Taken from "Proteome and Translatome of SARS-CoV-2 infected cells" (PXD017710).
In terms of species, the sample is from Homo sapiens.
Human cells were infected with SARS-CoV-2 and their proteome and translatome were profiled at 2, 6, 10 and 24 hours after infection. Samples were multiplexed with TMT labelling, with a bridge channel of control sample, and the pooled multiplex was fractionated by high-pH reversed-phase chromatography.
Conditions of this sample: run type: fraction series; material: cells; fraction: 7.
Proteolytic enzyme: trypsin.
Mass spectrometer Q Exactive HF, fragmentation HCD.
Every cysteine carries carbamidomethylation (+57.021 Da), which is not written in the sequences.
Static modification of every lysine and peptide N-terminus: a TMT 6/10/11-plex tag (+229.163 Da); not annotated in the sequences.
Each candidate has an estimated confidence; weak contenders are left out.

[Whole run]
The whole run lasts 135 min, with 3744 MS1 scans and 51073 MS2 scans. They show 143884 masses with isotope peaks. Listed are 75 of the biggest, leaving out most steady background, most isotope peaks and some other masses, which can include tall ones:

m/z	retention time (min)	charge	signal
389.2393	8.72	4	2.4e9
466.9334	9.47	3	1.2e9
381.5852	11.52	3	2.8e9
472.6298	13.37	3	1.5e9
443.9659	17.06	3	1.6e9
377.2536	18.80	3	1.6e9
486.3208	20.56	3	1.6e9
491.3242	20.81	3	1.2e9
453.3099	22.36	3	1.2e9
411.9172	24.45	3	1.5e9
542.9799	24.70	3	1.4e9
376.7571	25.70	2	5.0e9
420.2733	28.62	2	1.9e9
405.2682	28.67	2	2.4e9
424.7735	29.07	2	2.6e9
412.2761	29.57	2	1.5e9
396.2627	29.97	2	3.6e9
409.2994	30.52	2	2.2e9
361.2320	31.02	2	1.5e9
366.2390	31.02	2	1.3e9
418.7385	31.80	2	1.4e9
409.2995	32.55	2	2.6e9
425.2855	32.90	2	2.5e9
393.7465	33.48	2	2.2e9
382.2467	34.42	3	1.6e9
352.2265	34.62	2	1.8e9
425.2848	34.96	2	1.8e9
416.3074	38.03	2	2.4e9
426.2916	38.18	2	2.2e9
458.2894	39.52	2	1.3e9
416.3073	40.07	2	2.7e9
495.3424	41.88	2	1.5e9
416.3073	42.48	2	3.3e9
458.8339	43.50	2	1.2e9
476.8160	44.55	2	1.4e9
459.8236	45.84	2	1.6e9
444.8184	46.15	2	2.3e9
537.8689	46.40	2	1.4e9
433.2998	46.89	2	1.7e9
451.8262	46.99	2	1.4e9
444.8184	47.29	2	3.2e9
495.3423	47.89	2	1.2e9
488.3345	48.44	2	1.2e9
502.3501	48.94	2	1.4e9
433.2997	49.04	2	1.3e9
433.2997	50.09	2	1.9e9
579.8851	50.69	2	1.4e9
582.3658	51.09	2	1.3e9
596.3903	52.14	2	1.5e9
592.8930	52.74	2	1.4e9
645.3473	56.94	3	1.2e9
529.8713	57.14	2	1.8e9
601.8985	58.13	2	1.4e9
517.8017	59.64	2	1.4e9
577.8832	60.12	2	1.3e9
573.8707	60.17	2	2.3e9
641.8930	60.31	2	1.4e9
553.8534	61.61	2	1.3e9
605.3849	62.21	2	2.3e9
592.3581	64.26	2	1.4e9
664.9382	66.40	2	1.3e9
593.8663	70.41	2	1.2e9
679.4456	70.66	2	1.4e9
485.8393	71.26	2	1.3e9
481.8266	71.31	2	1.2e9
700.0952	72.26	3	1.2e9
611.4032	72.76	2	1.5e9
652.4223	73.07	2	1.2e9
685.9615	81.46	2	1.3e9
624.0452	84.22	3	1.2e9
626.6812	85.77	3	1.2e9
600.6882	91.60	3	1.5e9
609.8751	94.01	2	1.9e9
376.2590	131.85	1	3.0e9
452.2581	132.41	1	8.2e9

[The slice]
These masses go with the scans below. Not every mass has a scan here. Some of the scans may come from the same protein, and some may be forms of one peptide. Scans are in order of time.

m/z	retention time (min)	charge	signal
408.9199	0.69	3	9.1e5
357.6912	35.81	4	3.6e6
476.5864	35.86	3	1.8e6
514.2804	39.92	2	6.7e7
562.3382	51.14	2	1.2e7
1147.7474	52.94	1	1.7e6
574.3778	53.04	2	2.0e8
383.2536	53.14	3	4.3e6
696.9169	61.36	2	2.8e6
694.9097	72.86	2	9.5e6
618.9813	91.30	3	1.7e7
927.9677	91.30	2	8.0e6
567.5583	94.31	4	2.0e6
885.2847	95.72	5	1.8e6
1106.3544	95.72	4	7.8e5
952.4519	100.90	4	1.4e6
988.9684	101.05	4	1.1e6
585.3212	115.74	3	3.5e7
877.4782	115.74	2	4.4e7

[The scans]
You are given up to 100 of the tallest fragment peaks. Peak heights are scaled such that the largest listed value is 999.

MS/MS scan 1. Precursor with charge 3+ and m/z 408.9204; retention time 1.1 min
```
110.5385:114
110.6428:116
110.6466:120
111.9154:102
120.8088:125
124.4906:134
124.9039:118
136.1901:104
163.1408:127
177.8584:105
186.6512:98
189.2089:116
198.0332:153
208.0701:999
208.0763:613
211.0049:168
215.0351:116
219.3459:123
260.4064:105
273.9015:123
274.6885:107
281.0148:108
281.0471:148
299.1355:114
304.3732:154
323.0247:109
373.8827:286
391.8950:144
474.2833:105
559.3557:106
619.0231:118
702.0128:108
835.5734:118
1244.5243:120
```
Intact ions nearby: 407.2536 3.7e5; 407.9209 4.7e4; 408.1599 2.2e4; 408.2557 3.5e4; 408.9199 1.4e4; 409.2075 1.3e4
Peak annotations: no ion series assigned
Call: unknown

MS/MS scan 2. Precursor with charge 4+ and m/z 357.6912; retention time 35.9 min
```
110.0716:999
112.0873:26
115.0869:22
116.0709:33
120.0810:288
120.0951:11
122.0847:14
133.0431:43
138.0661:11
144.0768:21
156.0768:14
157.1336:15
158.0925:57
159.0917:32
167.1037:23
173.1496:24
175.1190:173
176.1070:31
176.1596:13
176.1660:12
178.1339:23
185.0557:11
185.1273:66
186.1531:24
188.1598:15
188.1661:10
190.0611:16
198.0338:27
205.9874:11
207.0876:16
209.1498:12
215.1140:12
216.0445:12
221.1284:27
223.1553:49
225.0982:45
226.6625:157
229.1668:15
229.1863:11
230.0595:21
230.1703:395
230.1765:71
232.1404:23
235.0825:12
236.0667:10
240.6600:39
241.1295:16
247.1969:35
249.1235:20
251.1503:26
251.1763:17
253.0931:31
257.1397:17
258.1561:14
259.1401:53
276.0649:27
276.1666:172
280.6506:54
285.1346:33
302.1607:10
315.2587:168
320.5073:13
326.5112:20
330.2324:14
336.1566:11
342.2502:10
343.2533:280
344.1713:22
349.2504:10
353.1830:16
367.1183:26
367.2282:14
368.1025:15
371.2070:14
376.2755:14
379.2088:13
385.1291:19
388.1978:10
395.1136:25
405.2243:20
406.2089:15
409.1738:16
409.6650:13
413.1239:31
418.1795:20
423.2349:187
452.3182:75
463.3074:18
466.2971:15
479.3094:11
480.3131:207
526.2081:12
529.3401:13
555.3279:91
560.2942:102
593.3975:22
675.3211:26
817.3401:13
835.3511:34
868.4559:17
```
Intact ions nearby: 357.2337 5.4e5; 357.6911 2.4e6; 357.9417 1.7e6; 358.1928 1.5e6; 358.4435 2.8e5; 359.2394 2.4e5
Peak annotations: {"175.1190": "y1 +R", "276.1666": "y2 +T", "423.2349": "y3 +F", "560.2942": "y4 +H", "280.6506": "y4²⁺", "675.3211": "y5 +D", "835.3511": "y6 +C", "418.1795": "y6²⁺", "343.2533": "b1 +L", "480.3131": "b2 +H", "240.6600": "b2²⁺", "593.3975": "b3 +I", "868.4559": "b5 +CD", "158.0925": "y1-NH3", "258.1561": "y2-H2O", "259.1401": "y2-NH3", "405.2243": "y3-H2O", "406.2089": "y3-NH3", "817.3401": "y6-H2O", "409.1738": "y6-H2O²⁺", "409.6650": "y6-NH3²⁺", "315.2587": "a1", "452.3182": "a2", "221.1284": "internal-FT-CO", "223.1553": "internal-HI-CO", "225.0982": "internal-DH-CO", "249.1235": "internal-FT", "251.1503": "internal-HI", "253.0931": "internal-DH", "257.1397": "internal-HF-CO", "276.0649": "internal-CD", "285.1346": "internal-HF", "413.1239": "internal-CDH", "526.2081": "internal-HICD", "110.0716": "imm(H)", "112.0873": "imm(R-NH3)", "120.0810": "imm(F)", "133.0431": "imm(C(cam))", "230.1703": "whole tag"}
Call: LHICDHFTR, almost certain, 99%

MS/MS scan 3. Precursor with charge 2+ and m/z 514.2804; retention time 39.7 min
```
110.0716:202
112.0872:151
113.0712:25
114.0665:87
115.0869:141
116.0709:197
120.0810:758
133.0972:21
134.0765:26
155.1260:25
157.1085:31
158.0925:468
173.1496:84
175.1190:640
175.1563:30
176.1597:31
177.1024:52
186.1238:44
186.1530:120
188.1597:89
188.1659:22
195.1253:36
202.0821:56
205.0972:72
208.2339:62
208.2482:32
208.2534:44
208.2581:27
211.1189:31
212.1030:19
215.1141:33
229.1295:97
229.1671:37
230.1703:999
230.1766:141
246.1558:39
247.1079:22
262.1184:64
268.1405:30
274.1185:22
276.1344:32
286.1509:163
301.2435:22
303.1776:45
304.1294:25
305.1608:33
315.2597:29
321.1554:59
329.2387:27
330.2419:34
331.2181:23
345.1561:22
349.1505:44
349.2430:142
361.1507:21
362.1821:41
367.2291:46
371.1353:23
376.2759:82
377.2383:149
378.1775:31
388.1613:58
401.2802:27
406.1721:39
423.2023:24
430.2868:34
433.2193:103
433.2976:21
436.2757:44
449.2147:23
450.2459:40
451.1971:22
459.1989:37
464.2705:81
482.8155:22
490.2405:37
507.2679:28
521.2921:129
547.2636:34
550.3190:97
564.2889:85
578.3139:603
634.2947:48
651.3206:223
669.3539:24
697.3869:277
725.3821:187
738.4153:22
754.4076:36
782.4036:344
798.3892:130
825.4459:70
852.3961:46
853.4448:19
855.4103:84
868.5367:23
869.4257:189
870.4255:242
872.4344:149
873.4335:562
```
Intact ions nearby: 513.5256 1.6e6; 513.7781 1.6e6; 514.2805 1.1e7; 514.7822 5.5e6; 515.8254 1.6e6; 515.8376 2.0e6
Peak annotations: {"175.1190": "y1 +R", "246.1558": "y2 +A", "303.1776": "y3 +G", "450.2459": "y4 +F", "507.2679": "y5 +G", "564.2889": "y6 +G", "651.3206": "y7 +S", "377.2383": "b1 +F", "464.2705": "b2 +S", "521.2921": "b3 +G", "578.3139": "b4 +G", "725.3821": "b5 +F", "782.4036": "b6 +G", "853.4448": "b7 +A", "157.1085": "y1-H2O", "158.0925": "y1-NH3", "229.1295": "y2-NH3", "286.1509": "y3-NH3", "433.2193": "y4-NH3", "490.2405": "y5-NH3", "547.2636": "y6-NH3", "634.2947": "y7-NH3", "349.2430": "a1", "436.2757": "a2", "550.3190": "a4", "697.3869": "a5", "754.4076": "a6", "825.4459": "a7", "177.1024": "internal-GF-CO", "202.0821": "internal-SGG", "205.0972": "internal-GF", "262.1184": "internal-GGF", "276.1344": "internal-FGA", "349.1505": "internal-SGGF", "112.0872": "imm(R-NH3)", "120.0810": "imm(F)", "230.1703": "whole tag"}
Call: FSGGFGAR, almost certain, 99%

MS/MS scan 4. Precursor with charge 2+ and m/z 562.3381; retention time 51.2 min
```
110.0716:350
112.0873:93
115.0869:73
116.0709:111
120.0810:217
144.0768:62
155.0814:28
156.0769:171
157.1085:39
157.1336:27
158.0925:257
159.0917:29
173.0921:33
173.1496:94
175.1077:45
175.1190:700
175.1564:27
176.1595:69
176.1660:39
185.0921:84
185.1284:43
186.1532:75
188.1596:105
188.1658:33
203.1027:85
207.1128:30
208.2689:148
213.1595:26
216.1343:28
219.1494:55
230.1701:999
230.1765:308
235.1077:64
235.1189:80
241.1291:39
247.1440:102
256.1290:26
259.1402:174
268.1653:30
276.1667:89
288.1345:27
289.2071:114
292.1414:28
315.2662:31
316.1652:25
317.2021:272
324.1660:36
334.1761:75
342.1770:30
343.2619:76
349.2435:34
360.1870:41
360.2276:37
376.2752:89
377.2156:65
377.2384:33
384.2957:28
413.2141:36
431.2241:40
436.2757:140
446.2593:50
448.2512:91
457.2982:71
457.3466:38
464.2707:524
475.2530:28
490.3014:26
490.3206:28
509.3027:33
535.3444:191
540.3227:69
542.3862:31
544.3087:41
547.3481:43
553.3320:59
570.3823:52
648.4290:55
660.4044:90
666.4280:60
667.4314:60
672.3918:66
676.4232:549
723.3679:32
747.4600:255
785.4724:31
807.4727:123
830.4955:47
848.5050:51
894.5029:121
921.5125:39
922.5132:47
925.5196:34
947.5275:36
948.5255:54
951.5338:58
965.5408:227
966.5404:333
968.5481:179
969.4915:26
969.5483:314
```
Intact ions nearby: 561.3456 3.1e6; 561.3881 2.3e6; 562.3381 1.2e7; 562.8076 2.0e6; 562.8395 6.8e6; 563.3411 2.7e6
Peak annotations: {"175.1190": "y1 +R", "276.1667": "y2 +T", "377.2156": "y3 +T", "448.2512": "y4 +A", "660.4044": "y6 +VI", "807.4727": "y7 +F", "317.2021": "b1 +S", "464.2707": "b2 +F", "676.4232": "b4 +VI", "747.4600": "b5 +A", "848.5050": "b6 +T", "157.1085": "y1-H2O", "158.0925": "y1-NH3", "259.1402": "y2-NH3", "360.1870": "y3-NH3", "431.2241": "y4-NH3", "544.3087": "y5-NH3", "446.2593": "b2-H2O", "830.4955": "b6-H2O", "289.2071": "a1", "436.2757": "a2", "535.3444": "a3", "648.4290": "a4", "553.3320": "prec-H2O²⁺", "360.2276": "internal-FVI", "112.0873": "imm(R-NH3)", "120.0810": "imm(F)", "230.1701": "whole tag"}
Call: SFVIATTR, almost certain, 99%

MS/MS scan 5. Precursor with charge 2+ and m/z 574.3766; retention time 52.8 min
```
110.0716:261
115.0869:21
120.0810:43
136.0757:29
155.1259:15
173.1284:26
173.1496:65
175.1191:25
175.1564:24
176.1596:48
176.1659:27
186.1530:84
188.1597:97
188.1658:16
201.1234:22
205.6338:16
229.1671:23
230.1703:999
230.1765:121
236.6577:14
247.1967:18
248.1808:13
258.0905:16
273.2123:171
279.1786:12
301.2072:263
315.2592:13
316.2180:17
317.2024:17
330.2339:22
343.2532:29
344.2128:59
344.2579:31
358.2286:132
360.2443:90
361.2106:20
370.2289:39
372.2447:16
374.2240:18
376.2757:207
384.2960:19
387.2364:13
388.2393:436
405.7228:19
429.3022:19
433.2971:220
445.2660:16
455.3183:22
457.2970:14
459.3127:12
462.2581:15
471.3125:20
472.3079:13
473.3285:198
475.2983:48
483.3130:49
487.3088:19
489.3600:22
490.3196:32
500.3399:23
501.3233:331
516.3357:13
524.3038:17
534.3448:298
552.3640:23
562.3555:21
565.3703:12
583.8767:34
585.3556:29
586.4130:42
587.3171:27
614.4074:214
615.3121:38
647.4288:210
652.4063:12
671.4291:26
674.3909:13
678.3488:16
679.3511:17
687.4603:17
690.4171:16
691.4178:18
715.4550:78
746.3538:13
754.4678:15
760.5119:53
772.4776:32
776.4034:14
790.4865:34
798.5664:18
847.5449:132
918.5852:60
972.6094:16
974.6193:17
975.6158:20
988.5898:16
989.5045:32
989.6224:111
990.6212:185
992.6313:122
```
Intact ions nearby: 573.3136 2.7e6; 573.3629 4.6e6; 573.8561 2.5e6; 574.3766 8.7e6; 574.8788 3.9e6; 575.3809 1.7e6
Peak annotations: {"376.2757": "y1 +K", "433.2971": "y2 +G", "534.3448": "y3 +T", "647.4288": "y4 +L", "760.5119": "y5 +I", "847.5449": "y6 +S", "301.2072": "b1 +A", "388.2393": "b2 +S", "501.3233": "b3 +I", "614.4074": "b4 +L", "715.4550": "b5 +T", "772.4776": "b6 +G", "516.3357": "y3-H2O", "372.2447": "y5-NH3²⁺", "370.2289": "b2-H2O", "483.3130": "b3-H2O", "754.4678": "b6-H2O", "273.2123": "a1", "360.2443": "a2", "473.3285": "a3", "586.4130": "a4", "687.4603": "a5", "565.3703": "prec-H2O²⁺", "173.1284": "internal-SI-CO", "201.1234": "internal-SI", "230.1703": "whole tag"}
Call: ASILTGK, almost certain, 99%

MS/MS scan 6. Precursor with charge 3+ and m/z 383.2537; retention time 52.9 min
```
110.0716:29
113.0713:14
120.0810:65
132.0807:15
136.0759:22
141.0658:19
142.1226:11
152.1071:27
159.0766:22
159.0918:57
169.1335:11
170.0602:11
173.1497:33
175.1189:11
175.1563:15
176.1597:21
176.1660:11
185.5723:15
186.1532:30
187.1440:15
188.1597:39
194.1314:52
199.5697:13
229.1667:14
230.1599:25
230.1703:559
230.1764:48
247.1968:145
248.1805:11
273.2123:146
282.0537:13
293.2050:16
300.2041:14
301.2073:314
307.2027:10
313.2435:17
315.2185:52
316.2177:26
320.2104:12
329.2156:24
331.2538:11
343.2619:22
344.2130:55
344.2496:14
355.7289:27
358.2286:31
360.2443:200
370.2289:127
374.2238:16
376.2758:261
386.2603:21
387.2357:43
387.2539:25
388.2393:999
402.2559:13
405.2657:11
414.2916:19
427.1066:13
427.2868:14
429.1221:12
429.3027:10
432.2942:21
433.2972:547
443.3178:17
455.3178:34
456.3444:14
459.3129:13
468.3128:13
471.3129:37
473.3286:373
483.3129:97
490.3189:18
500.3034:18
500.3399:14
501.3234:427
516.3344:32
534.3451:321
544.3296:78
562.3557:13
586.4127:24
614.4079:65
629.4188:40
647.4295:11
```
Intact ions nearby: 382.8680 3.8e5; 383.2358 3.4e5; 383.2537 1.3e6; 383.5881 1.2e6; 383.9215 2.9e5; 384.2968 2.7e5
Same neutral mass as scan 5, at another charge and at about the same time. Recurring here: scan 5's b1, b2, b3, b4, y1, y2, y3 and y4.
Peak annotations: {"376.2758": "y1 +K", "433.2972": "y2 +G", "534.3451": "y3 +T", "647.4295": "y4 +L", "301.2073": "b1 +A", "388.2393": "b2 +S", "501.3234": "b3 +I", "614.4079": "b4 +L", "516.3344": "y3-H2O", "629.4188": "y4-H2O", "370.2289": "b2-H2O", "483.3129": "b3-H2O", "273.2123": "a1", "360.2443": "a2", "473.3286": "a3", "586.4127": "a4", "141.0658": "internal-TG-H2O", "159.0766": "internal-TG", "230.1703": "whole tag"}
Call: ASILTGK, almost certain, 99%

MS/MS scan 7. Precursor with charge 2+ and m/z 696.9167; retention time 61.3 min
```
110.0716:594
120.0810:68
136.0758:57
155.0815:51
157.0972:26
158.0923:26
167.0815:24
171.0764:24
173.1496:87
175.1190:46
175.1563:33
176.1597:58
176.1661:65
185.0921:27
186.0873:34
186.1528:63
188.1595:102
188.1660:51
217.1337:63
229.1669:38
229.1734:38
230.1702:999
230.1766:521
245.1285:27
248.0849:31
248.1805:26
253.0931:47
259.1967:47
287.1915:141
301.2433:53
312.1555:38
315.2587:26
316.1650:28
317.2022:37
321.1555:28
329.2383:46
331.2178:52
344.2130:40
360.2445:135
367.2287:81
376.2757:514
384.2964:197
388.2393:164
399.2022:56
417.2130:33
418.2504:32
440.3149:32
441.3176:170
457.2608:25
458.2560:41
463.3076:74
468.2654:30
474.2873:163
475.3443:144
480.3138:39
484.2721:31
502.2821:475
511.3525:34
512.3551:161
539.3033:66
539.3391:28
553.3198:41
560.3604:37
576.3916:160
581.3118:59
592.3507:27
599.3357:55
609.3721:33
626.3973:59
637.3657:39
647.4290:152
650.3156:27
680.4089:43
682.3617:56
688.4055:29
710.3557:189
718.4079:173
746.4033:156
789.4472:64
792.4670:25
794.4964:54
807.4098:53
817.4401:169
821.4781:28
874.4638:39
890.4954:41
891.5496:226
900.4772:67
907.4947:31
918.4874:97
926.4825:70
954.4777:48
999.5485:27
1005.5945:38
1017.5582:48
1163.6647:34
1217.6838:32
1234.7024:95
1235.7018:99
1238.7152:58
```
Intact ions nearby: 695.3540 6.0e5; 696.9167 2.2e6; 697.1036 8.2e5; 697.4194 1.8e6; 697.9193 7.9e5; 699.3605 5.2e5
Peak annotations: {"376.2757": "y1 +K", "475.3443": "y2 +V", "576.3916": "y3 +T", "647.4290": "y4 +A", "794.4964": "y5 +F", "891.5496": "y6 +P", "1005.5945": "y7 +N", "287.1915": "b1 +G", "388.2393": "b2 +T", "502.2821": "b3 +N", "599.3357": "b4 +P", "746.4033": "b5 +F", "817.4401": "b6 +A", "918.4874": "b7 +T", "1017.5582": "b8 +V", "484.2721": "b3-H2O", "900.4772": "b7-H2O", "999.5485": "b8-H2O", "259.1967": "a1", "360.2445": "a2", "474.2873": "a3", "718.4079": "a5", "789.4472": "a6", "890.4954": "a7", "688.4055": "prec-NH3²⁺", "316.1650": "internal-PFA", "417.2130": "internal-PFAT", "120.0810": "imm(F)", "230.1702": "whole tag"}
Call: GTNPFATVK, almost certain, 99%

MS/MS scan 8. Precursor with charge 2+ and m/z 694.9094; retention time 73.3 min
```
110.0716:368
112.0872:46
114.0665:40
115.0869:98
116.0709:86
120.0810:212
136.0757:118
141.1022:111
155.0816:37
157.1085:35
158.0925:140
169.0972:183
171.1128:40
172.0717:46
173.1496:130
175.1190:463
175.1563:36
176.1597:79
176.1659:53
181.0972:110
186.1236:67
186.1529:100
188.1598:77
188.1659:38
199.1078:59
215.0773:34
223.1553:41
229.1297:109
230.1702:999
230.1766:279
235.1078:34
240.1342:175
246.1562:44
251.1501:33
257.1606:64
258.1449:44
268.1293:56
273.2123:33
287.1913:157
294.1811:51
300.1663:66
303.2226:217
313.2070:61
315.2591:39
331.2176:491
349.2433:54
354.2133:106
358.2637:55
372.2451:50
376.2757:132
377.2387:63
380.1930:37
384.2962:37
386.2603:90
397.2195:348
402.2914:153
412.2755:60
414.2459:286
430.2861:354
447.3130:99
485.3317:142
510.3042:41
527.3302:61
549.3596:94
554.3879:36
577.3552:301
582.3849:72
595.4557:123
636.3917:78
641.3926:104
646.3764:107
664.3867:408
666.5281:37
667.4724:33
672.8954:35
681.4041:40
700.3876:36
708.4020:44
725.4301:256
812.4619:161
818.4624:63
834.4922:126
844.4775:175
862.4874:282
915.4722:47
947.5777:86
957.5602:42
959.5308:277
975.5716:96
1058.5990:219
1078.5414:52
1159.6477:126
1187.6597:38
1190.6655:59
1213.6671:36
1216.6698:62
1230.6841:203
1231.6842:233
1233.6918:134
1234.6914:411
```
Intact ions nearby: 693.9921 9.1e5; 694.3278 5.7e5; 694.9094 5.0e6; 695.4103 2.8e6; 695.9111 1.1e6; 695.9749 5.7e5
Peak annotations: {"175.1190": "y1 +R", "246.1562": "y2 +A", "414.2459": "y4 +PA", "527.3302": "y5 +L", "725.4301": "y7 +PT", "812.4619": "y8 +S", "959.5308": "y9 +F", "1058.5990": "y10 +V", "331.2176": "b1 +T", "430.2861": "b2 +V", "577.3552": "b3 +F", "664.3867": "b4 +S", "862.4874": "b6 +PT", "975.5716": "b7 +L", "157.1085": "y1-H2O", "158.0925": "y1-NH3", "229.1297": "y2-NH3", "300.1663": "y3-NH3", "397.2195": "y4-NH3", "510.3042": "y5-NH3", "708.4020": "y7-NH3", "354.2133": "y7-H2O²⁺", "412.2755": "b2-H2O", "646.3764": "b4-H2O", "844.4775": "b6-H2O", "957.5602": "b7-H2O", "303.2226": "a1", "402.2914": "a2", "549.3596": "a3", "636.3917": "a4", "834.4922": "a6", "947.5777": "a7", "141.1022": "internal-PA-CO", "169.0972": "internal-PA", "171.1128": "internal-PT-CO", "181.0972": "internal-PT-H2O", "199.1078": "internal-PT", "235.1078": "internal-FS", "240.1342": "internal-PAA", "112.0872": "imm(R-NH3)", "120.0810": "imm(F)", "230.1702": "whole tag"}
Call: TVFSPTLPAAR, almost certain, 99%

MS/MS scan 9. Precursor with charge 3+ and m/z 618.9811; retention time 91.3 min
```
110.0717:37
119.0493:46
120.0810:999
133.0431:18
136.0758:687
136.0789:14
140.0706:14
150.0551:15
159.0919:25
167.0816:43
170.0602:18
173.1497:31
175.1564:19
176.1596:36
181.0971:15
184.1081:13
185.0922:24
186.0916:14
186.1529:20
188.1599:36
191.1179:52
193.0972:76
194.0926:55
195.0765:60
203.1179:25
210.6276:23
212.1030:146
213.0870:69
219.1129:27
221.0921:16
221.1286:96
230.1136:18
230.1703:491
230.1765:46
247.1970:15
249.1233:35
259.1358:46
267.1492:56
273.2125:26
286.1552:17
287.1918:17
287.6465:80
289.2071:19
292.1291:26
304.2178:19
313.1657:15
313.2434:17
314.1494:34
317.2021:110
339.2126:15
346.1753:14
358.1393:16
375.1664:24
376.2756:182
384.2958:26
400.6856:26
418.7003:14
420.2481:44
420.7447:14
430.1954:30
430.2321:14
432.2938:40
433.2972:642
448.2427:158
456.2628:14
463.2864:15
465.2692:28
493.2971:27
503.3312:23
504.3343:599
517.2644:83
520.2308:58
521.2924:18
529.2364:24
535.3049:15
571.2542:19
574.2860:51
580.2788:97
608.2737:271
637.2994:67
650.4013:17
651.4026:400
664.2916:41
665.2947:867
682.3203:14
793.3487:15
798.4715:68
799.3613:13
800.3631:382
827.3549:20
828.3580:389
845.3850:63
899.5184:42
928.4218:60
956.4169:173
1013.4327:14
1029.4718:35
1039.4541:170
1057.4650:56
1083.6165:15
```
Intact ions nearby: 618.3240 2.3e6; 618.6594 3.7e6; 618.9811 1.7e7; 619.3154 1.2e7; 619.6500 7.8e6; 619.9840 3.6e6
Peak annotations: {"376.2756": "y1 +K", "433.2972": "y2 +G", "504.3343": "y3 +A", "651.4026": "y4 +F", "798.4715": "y5 +F", "899.5184": "y6 +T", "317.2021": "b1 +S", "448.2427": "b2 +M", "608.2737": "b3 +C", "665.2947": "b4 +G", "828.3580": "b5 +Y", "956.4169": "b6 +Q", "1057.4650": "b7 +T", "430.2321": "b2-H2O", "1039.4541": "b7-H2O", "289.2071": "a1", "420.2481": "a2", "580.2788": "a3", "637.2994": "a4", "800.3631": "a5", "928.4218": "a6", "1029.4718": "a7", "191.1179": "internal-FA-CO", "193.0972": "internal-GY-CO", "212.1030": "internal-QT-H2O", "219.1129": "internal-FA", "221.0921": "internal-GY", "221.1286": "internal-TF-CO", "230.1136": "internal-QT", "249.1233": "internal-TF", "292.1291": "internal-YQ", "120.0810": "imm(F)", "133.0431": "imm(C(cam))", "136.0758": "imm(Y)", "230.1703": "whole tag"}
Call: SMCGYQTFFAGK, almost certain, 99%

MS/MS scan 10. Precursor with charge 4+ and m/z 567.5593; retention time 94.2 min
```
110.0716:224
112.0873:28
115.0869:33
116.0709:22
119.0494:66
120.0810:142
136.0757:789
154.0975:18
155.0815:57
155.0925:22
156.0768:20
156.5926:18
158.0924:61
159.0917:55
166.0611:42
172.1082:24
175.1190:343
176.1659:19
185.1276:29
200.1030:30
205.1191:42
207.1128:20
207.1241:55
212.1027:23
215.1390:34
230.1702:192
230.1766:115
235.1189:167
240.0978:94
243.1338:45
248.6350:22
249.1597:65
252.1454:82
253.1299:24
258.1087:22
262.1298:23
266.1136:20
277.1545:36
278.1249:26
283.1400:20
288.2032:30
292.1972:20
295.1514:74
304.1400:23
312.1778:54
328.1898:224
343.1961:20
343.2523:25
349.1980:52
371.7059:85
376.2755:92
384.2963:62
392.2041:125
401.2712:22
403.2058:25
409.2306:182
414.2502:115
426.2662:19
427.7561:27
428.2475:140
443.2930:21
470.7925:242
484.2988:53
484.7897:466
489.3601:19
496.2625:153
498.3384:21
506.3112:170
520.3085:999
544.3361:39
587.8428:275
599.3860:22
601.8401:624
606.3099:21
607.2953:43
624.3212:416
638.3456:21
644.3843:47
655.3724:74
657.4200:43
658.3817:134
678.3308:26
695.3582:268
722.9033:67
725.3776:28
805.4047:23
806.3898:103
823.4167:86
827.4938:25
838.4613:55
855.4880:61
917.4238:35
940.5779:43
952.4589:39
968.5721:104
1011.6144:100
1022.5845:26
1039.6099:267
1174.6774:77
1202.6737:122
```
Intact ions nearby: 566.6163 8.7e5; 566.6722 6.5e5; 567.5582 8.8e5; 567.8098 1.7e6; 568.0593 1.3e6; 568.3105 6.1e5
Peak annotations: {"175.1190": "y1 +R", "312.1778": "y2 +H", "156.5926": "y2²⁺", "409.2306": "y3 +P", "205.1191": "y3²⁺", "496.2625": "y4 +S", "248.6350": "y4²⁺", "624.3212": "y6 +GA", "695.3582": "y7 +A", "823.4167": "y8 +Q", "952.4589": "y9 +E", "443.2930": "b2 +GR", "655.3724": "b4 +PD", "328.1898": "b4²⁺", "371.7059": "b5²⁺ +S", "855.4880": "b6 +L", "428.2475": "b6²⁺", "968.5721": "b7 +L", "484.7897": "b7²⁺", "1039.6099": "b8 +A", "520.3085": "b8²⁺", "1202.6737": "b9 +Y", "601.8401": "b9²⁺", "658.3817": "b10²⁺ +L", "722.9033": "b11²⁺ +E", "158.0924": "y1-NH3", "295.1514": "y2-NH3", "392.2041": "y3-NH3", "606.3099": "y6-H2O", "607.2953": "y6-NH3", "678.3308": "y7-NH3", "805.4047": "y8-H2O", "806.3898": "y8-NH3", "403.2058": "y8-H2O²⁺", "426.2662": "b2-NH3", "638.3456": "b4-NH3", "725.3776": "b5-NH3", "838.4613": "b6-NH3", "1022.5845": "b8-NH3", "827.4938": "a6", "940.5779": "a7", "1011.6144": "a8", "1174.6774": "a9", "172.1082": "internal-QA-CO", "185.1276": "internal-LA", "200.1030": "internal-QA", "207.1241": "internal-PH-CO", "215.1390": "internal-LE-CO", "235.1189": "internal-PH", "240.0978": "internal-EQ-H2O", "243.1338": "internal-LE", "249.1597": "internal-YL-CO", "258.1087": "internal-EQ", "277.1545": "internal-YL", "110.0716": "imm(H)", "112.0873": "imm(R-NH3)", "136.0757": "imm(Y)", "230.1702": "whole tag"}
Call: GRPDSLLAYLEQAGASPHR, almost certain, 99%

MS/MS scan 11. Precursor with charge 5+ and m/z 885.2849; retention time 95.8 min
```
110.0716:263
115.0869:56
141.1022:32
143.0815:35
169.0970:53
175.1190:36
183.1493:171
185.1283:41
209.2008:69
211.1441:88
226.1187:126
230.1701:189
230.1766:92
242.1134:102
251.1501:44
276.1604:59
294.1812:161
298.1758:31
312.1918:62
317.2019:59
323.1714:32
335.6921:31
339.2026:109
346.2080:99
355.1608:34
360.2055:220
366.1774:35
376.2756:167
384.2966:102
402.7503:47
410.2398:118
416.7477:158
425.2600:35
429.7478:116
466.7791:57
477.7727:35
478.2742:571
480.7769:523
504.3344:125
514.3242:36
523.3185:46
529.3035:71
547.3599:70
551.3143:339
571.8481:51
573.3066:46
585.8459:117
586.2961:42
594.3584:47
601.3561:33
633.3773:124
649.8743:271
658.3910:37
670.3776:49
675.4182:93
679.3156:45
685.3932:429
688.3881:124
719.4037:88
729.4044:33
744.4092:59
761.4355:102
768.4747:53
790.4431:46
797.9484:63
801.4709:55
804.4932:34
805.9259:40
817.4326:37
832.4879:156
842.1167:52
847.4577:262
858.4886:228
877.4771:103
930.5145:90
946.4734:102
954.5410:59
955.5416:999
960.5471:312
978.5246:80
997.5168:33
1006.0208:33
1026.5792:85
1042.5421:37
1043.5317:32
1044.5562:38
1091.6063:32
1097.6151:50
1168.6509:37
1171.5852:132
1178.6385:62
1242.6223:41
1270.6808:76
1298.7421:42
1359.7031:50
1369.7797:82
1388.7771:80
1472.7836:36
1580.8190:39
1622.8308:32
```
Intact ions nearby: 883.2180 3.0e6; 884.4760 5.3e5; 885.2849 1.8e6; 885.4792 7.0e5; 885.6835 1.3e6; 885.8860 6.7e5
Peak annotations: {"376.2756": "y1 +K", "504.3344": "y2 +Q", "633.3773": "y3 +E", "761.4355": "y4 +Q", "858.4886": "y5 +P", "429.7478": "y5²⁺", "955.5416": "y6 +P", "478.2742": "y6²⁺", "1026.5792": "y7 +A", "1097.6151": "y8 +A", "1168.6509": "y9 +A", "317.2019": "b1 +S", "551.3143": "b3 +PH", "276.1604": "b3²⁺", "719.4037": "b5 +PA", "360.2055": "b5²⁺", "832.4879": "b6 +I", "416.7477": "b6²⁺", "960.5471": "b7 +Q", "480.7769": "b7²⁺", "529.3035": "b8²⁺ +P", "585.8459": "b9²⁺ +L", "1298.7421": "b10 +Q", "649.8743": "b10²⁺", "1369.7797": "b11 +A", "685.3932": "b11²⁺", "797.9484": "b13²⁺ +PQ", "1270.6808": "b22²⁺", "847.4577": "b22³⁺", "744.4092": "y4-NH3", "523.3185": "a3", "804.4932": "a6", "115.0869": "internal-AA-CO", "141.1022": "internal-PA-CO", "143.0815": "internal-AA", "169.0970": "internal-PA", "183.1493": "internal-PL-CO", "185.1283": "internal-AI", "211.1441": "internal-PL", "226.1187": "internal-QP", "294.1812": "internal-PLT-H2O", "312.1918": "internal-PLT", "323.1714": "internal-PQP", "339.2026": "internal-IQP", "355.1608": "internal-QEP", "410.2398": "internal-PAIQ", "110.0716": "imm(H)", "230.1701": "whole tag"}
Call: SPHPAIQPLQAPQPAVHVQGQEPLTASMLAAAPPQEQK picked at isotope +1, almost certain, 99%

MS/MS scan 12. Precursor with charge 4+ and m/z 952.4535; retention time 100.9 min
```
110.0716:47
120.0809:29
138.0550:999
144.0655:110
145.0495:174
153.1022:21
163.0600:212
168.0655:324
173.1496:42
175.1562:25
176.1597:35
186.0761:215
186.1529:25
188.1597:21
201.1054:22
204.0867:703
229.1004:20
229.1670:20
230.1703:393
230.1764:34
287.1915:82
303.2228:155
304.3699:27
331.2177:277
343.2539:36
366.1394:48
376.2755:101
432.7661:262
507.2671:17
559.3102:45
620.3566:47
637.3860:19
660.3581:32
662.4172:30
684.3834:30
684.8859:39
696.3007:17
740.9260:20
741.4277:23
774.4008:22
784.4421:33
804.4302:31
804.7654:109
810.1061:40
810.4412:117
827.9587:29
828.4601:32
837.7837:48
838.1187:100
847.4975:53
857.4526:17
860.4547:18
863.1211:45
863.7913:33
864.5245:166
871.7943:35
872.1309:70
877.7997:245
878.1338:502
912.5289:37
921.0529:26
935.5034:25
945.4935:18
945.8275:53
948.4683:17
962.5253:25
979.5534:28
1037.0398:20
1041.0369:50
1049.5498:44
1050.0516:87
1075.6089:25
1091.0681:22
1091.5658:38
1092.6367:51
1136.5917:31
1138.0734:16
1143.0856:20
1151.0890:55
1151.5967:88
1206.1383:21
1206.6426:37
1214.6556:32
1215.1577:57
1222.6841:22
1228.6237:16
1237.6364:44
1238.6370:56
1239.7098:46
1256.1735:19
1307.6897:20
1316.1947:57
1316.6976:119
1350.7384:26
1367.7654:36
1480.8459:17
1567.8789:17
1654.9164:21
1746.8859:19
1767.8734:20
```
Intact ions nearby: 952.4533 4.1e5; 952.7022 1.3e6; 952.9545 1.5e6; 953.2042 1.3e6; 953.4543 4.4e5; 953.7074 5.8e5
Peak annotations: {"376.2755": "y1 +K", "864.5245": "y5", "432.7661": "y5²⁺", "979.5534": "y6 +D", "1092.6367": "y7 +L", "1239.7098": "y8 +F", "620.3566": "y8²⁺", "1367.7654": "y9 +Q", "684.3834": "y9²⁺", "1480.8459": "y10 +I", "740.9260": "y10²⁺", "1567.8789": "y11 +S", "784.4421": "y11²⁺", "1654.9164": "y12 +S", "827.9587": "y12²⁺", "935.5034": "y14²⁺ +TN", "1049.5498": "y16²⁺ +PM", "331.2177": "b1 +T", "559.3102": "b3 +PM", "660.3581": "b4 +T", "774.4008": "b5 +N", "948.4683": "b7 +SS", "662.4172": "y3-NH3", "847.4975": "y5-NH3", "962.5253": "y6-NH3", "1075.6089": "y7-NH3", "1222.6841": "y8-NH3", "1350.7384": "y9-NH3", "1041.0369": "y16-NH3²⁺", "303.2228": "a1", "138.0550": "ox HexNAc fragment", "144.0655": "ox HexNAc fragment", "168.0655": "ox HexNAc-2H2O", "186.0761": "ox HexNAc-H2O", "204.0867": "ox HexNAc", "366.1394": "ox HexHexNAc", "810.1061": "Y0³⁺", "877.7997": "Y1³⁺", "945.4935": "Y2³⁺", "1214.6556": "Y0²⁺", "1316.1947": "Y1²⁺", "201.1054": "internal-PM-CO", "229.1004": "internal-PM", "120.0809": "imm(F)", "230.1703": "whole tag", "684.8859": "y9²⁺+i", "741.4277": "y10²⁺+i", "828.4601": "y12²⁺+i", "878.1338": "Y1³⁺+i", "945.8275": "Y2³⁺+i", "1050.0516": "y16²⁺+i", "1215.1577": "Y0²⁺+i", "1316.6976": "Y1²⁺+i"}
Call: TPMTN[+1378.4757]SSIQFLDNAFRK, highly likely, 90%

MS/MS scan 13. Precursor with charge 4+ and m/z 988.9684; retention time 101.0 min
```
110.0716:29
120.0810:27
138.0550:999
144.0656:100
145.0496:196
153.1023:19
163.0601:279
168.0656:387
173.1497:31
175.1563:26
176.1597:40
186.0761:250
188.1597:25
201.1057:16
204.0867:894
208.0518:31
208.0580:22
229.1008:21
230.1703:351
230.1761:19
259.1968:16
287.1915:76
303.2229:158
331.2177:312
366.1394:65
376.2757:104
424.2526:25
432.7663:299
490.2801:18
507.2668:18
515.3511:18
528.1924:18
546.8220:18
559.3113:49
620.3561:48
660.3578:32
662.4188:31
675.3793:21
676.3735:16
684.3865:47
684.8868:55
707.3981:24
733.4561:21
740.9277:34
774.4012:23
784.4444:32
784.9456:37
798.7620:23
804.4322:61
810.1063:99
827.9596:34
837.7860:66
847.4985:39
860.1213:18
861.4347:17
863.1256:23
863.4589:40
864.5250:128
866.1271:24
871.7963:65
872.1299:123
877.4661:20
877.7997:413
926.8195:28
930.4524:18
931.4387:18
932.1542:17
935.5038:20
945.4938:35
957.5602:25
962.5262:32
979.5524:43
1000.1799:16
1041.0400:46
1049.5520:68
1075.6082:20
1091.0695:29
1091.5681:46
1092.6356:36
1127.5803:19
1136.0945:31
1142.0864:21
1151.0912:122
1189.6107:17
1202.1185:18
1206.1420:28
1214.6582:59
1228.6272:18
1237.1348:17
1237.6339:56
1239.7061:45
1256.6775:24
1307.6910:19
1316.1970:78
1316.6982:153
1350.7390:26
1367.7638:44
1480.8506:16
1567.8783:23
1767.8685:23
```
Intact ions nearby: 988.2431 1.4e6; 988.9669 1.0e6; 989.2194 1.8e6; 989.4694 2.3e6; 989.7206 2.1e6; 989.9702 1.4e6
Peak annotations: {"376.2757": "y1 +K", "864.5250": "y5", "432.7663": "y5²⁺", "979.5524": "y6 +D", "490.2801": "y6²⁺", "1092.6356": "y7 +L", "546.8220": "y7²⁺", "1239.7061": "y8 +F", "620.3561": "y8²⁺", "1367.7638": "y9 +Q", "684.3865": "y9²⁺", "1480.8506": "y10 +I", "740.9277": "y10²⁺", "1567.8783": "y11 +S", "784.4444": "y11²⁺", "827.9596": "y12²⁺ +S", "935.5038": "y14²⁺ +TN", "1049.5520": "y16²⁺ +PM", "331.2177": "b1 +T", "559.3113": "b3 +PM", "660.3578": "b4 +T", "774.4012": "b5 +N", "861.4347": "b6 +S", "1189.6107": "b9 +SIQ", "515.3511": "y2-NH3", "662.4188": "y3-NH3", "733.4561": "y4-NH3", "847.4985": "y5-NH3", "424.2526": "y5-NH3²⁺", "962.5262": "y6-NH3", "1075.6082": "y7-NH3", "1350.7390": "y9-NH3", "675.3793": "y9-H2O²⁺", "1041.0400": "y16-NH3²⁺", "930.4524": "b7-H2O", "931.4387": "b7-NH3", "303.2229": "a1", "138.0550": "ox HexNAc fragment", "144.0656": "ox HexNAc fragment", "168.0656": "ox HexNAc-2H2O", "186.0761": "ox HexNAc-H2O", "204.0867": "ox HexNAc", "366.1394": "ox HexHexNAc", "528.1924": "ox Hex2HexNAc", "810.1063": "Y0³⁺", "877.7997": "Y1³⁺", "945.4938": "Y2³⁺", "1214.6582": "Y0²⁺", "1316.1970": "Y1²⁺", "201.1057": "internal-PM-CO", "229.1008": "internal-PM", "120.0810": "imm(F)", "230.1703": "whole tag", "684.8868": "y9²⁺+i", "784.9456": "y11²⁺+i", "1316.6982": "Y1²⁺+i"}
Call: TPMTNSSIQFLDNAFRK, glycosylated (about 1525 Da of glycan, composition uncertain), highly likely, 90%

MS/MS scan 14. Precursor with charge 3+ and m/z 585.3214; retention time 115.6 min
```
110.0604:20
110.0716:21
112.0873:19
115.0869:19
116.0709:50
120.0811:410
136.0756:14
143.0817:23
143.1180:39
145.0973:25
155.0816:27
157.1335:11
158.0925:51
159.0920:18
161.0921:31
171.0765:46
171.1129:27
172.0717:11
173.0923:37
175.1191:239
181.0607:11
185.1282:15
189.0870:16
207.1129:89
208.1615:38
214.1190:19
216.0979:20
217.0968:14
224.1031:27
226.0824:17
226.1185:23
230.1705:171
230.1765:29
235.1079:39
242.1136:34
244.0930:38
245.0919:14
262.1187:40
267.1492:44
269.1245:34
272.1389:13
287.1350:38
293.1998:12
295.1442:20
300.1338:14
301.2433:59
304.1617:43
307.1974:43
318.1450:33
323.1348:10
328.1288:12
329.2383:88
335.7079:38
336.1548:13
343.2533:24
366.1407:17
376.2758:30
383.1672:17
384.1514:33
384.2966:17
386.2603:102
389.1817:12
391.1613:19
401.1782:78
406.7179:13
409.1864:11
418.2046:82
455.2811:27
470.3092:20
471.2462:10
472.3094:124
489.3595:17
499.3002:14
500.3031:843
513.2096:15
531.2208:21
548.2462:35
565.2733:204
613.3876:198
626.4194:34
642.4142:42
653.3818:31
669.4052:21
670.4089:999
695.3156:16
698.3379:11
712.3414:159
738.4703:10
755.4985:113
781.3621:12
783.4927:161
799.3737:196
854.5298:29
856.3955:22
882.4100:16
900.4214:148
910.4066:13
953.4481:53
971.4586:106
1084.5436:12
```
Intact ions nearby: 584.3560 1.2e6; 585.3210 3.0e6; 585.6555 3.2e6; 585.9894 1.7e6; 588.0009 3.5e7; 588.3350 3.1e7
Peak annotations: {"175.1191": "y1 +R", "304.1617": "y2 +E", "418.2046": "y3 +N", "565.2733": "y4 +F", "712.3414": "y5 +F", "799.3737": "y6 +S", "900.4214": "y7 +T", "971.4586": "y8 +A", "1084.5436": "y9 +L", "329.2383": "b1 +V", "386.2603": "b2 +G", "500.3031": "b3 +N", "613.3876": "b4 +L", "670.4089": "b5 +G", "783.4927": "b6 +L", "854.5298": "b7 +A", "158.0925": "y1-NH3", "287.1350": "y2-NH3", "401.1782": "y3-NH3", "548.2462": "y4-NH3", "695.3156": "y5-NH3", "781.3621": "y6-H2O", "882.4100": "y7-H2O", "953.4481": "y8-H2O", "653.3818": "b5-NH3", "301.2433": "a1", "472.3094": "a3", "642.4142": "a5", "755.4985": "a6", "143.1180": "internal-LG-CO", "145.0973": "internal-AT-CO", "155.0816": "internal-AT-H2O", "157.1335": "internal-LA-CO", "161.0921": "internal-TS-CO", "171.0765": "internal-TS-H2O", "171.1129": "internal-LG", "172.0717": "internal-GN", "173.0923": "internal-AT", "185.1282": "internal-LA", "189.0870": "internal-TS", "207.1129": "internal-SF-CO", "216.0979": "internal-NE-CO", "217.0968": "internal-SF-H2O", "226.0824": "internal-NE-H2O", "235.1079": "internal-SF", "244.0930": "internal-NE", "262.1187": "internal-FN", "267.1492": "internal-FF-CO", "295.1442": "internal-FF", "318.1450": "internal-TSF-H2O", "336.1548": "internal-TSF", "391.1613": "internal-FNE", "409.1864": "internal-FFN", "112.0873": "imm(R-NH3)", "120.0811": "imm(F)", "230.1705": "whole tag"}
Call: VGNLGLATSFFNER, almost certain, 99%

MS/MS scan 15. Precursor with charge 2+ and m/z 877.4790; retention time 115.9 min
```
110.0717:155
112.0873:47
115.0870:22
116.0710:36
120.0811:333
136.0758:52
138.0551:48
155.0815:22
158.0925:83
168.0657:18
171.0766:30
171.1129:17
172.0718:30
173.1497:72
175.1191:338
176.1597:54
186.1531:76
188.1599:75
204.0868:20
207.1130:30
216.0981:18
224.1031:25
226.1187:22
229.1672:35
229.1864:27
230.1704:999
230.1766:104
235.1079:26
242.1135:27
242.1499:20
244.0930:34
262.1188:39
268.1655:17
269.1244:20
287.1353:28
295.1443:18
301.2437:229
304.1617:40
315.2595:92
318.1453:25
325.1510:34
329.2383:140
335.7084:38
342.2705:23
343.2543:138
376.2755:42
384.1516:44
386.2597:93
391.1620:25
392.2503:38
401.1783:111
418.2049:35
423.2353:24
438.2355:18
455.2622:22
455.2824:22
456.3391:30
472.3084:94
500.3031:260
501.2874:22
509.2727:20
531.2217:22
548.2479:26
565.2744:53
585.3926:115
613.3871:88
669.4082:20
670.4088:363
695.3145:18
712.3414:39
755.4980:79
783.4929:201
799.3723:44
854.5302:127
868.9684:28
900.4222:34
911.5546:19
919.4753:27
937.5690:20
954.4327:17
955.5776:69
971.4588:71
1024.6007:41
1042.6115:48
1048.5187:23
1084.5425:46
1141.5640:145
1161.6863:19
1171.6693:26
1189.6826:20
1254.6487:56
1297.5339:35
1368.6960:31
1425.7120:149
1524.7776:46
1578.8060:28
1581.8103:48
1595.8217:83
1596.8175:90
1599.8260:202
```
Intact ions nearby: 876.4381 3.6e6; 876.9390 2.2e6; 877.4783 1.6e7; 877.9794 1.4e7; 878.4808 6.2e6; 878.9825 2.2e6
The same neutral mass as scan 14, in a different charge state and at about the same time. The peaks in common include scan 14's y2, y3, y4, y5, y6, y7, y8 and y9.
Peak annotations: {"175.1191": "y1 +R", "304.1617": "y2 +E", "418.2049": "y3 +N", "565.2744": "y4 +F", "712.3414": "y5 +F", "799.3723": "y6 +S", "900.4222": "y7 +T", "971.4588": "y8 +A", "1084.5425": "y9 +L", "1141.5640": "y10 +G", "1254.6487": "y11 +L", "1368.6960": "y12 +N", "1425.7120": "y13 +G", "329.2383": "b1 +V", "386.2597": "b2 +G", "500.3031": "b3 +N", "613.3871": "b4 +L", "670.4088": "b5 +G", "783.4929": "b6 +L", "854.5302": "b7 +A", "955.5776": "b8 +T", "1042.6115": "b9 +S", "1189.6826": "b10 +F", "158.0925": "y1-NH3", "287.1353": "y2-NH3", "401.1783": "y3-NH3", "548.2479": "y4-NH3", "695.3145": "y5-NH3", "954.4327": "y8-NH3", "937.5690": "b8-H2O", "1024.6007": "b9-H2O", "1171.6693": "b10-H2O", "301.2437": "a1", "472.3084": "a3", "585.3926": "a4", "755.4980": "a6", "1161.6863": "a10", "868.9684": "prec-NH3²⁺", "171.1129": "internal-LG", "172.0718": "internal-GN", "207.1130": "internal-SF-CO", "216.0981": "internal-NE-CO", "235.1079": "internal-SF", "242.1499": "internal-GLA", "244.0930": "internal-NE", "262.1188": "internal-FN", "295.1443": "internal-FF", "391.1620": "internal-FNE", "112.0873": "imm(R-NH3)", "120.0811": "imm(F)", "230.1704": "whole tag"}
Call: VGNLGLATSFFNER, almost certain, 99%

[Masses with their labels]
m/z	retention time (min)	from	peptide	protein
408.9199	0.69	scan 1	unassigned	-
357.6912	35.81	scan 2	LHICDHFTR	ZC3HAV1
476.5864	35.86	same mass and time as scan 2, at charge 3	LHICDHFTR	ZC3HAV1
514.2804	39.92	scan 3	FSGGFGAR	DDX3X (or a close relative)
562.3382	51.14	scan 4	SFVIATTR	VPS18
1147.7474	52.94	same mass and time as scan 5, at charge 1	ASILTGK	GNS
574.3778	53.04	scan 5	ASILTGK	GNS
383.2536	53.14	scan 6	ASILTGK	GNS
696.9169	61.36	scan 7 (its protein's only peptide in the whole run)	GTNPFATVK	BAIAP2L2 (rests on one peptide)
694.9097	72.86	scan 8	TVFSPTLPAAR	ZC3HAV1
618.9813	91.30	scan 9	SMCGYQTFFAGK	GNS
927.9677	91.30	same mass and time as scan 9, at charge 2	SMCGYQTFFAGK	GNS
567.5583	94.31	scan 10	GRPDSLLAYLEQAGASPHR	VPS18
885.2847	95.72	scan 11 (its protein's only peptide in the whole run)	SPHPAIQPLQAPQPAVHVQGQEPLTASMLAAAPPQEQK picked at isotope +1	PABPC4 (rests on one peptide)
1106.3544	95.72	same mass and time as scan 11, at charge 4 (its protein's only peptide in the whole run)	SPHPAIQPLQAPQPAVHVQGQEPLTASMLAAAPPQEQK picked at isotope +1	PABPC4 (rests on one peptide)
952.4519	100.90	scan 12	TPMTN[+1378.4757]SSIQFLDNAFRK	GNS
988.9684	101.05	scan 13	TPMTNSSIQFLDNAFRK with an N-glycan of about 1525 Da, composition not settled	GNS
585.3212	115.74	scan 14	VGNLGLATSFFNER	DDX3X
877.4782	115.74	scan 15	VGNLGLATSFFNER	DDX3X

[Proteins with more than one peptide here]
- Scans 2 and 8: 2 peptides of Zinc finger CCCH-type antiviral protein 1 (ZC3HAV1, Q7Z2W4). These scans cover residues 171-179 and 375-385 of its 902 residues.
- Scans 3, 14 and 15: 2 peptides of ATP-dependent RNA helicase DDX3X (DDX3X, O00571). These scans cover residues 535-548 and 593-600 of its 662 residues. 1 of the peptides could also come from a close relative.
- Scans 4 and 10: 2 peptides of Vacuolar protein sorting-associated protein 18 homolog (VPS18, Q9P253). These scans cover residues 218-225 and 674-692 of its 973 residues.
- Scans 5, 6, 9, 12 and 13: 3 peptides of N-acetylglucosamine-6-sulfatase (GNS, P15586). These scans cover residues 96-102, 138-149 and 275-291 of its 552 residues.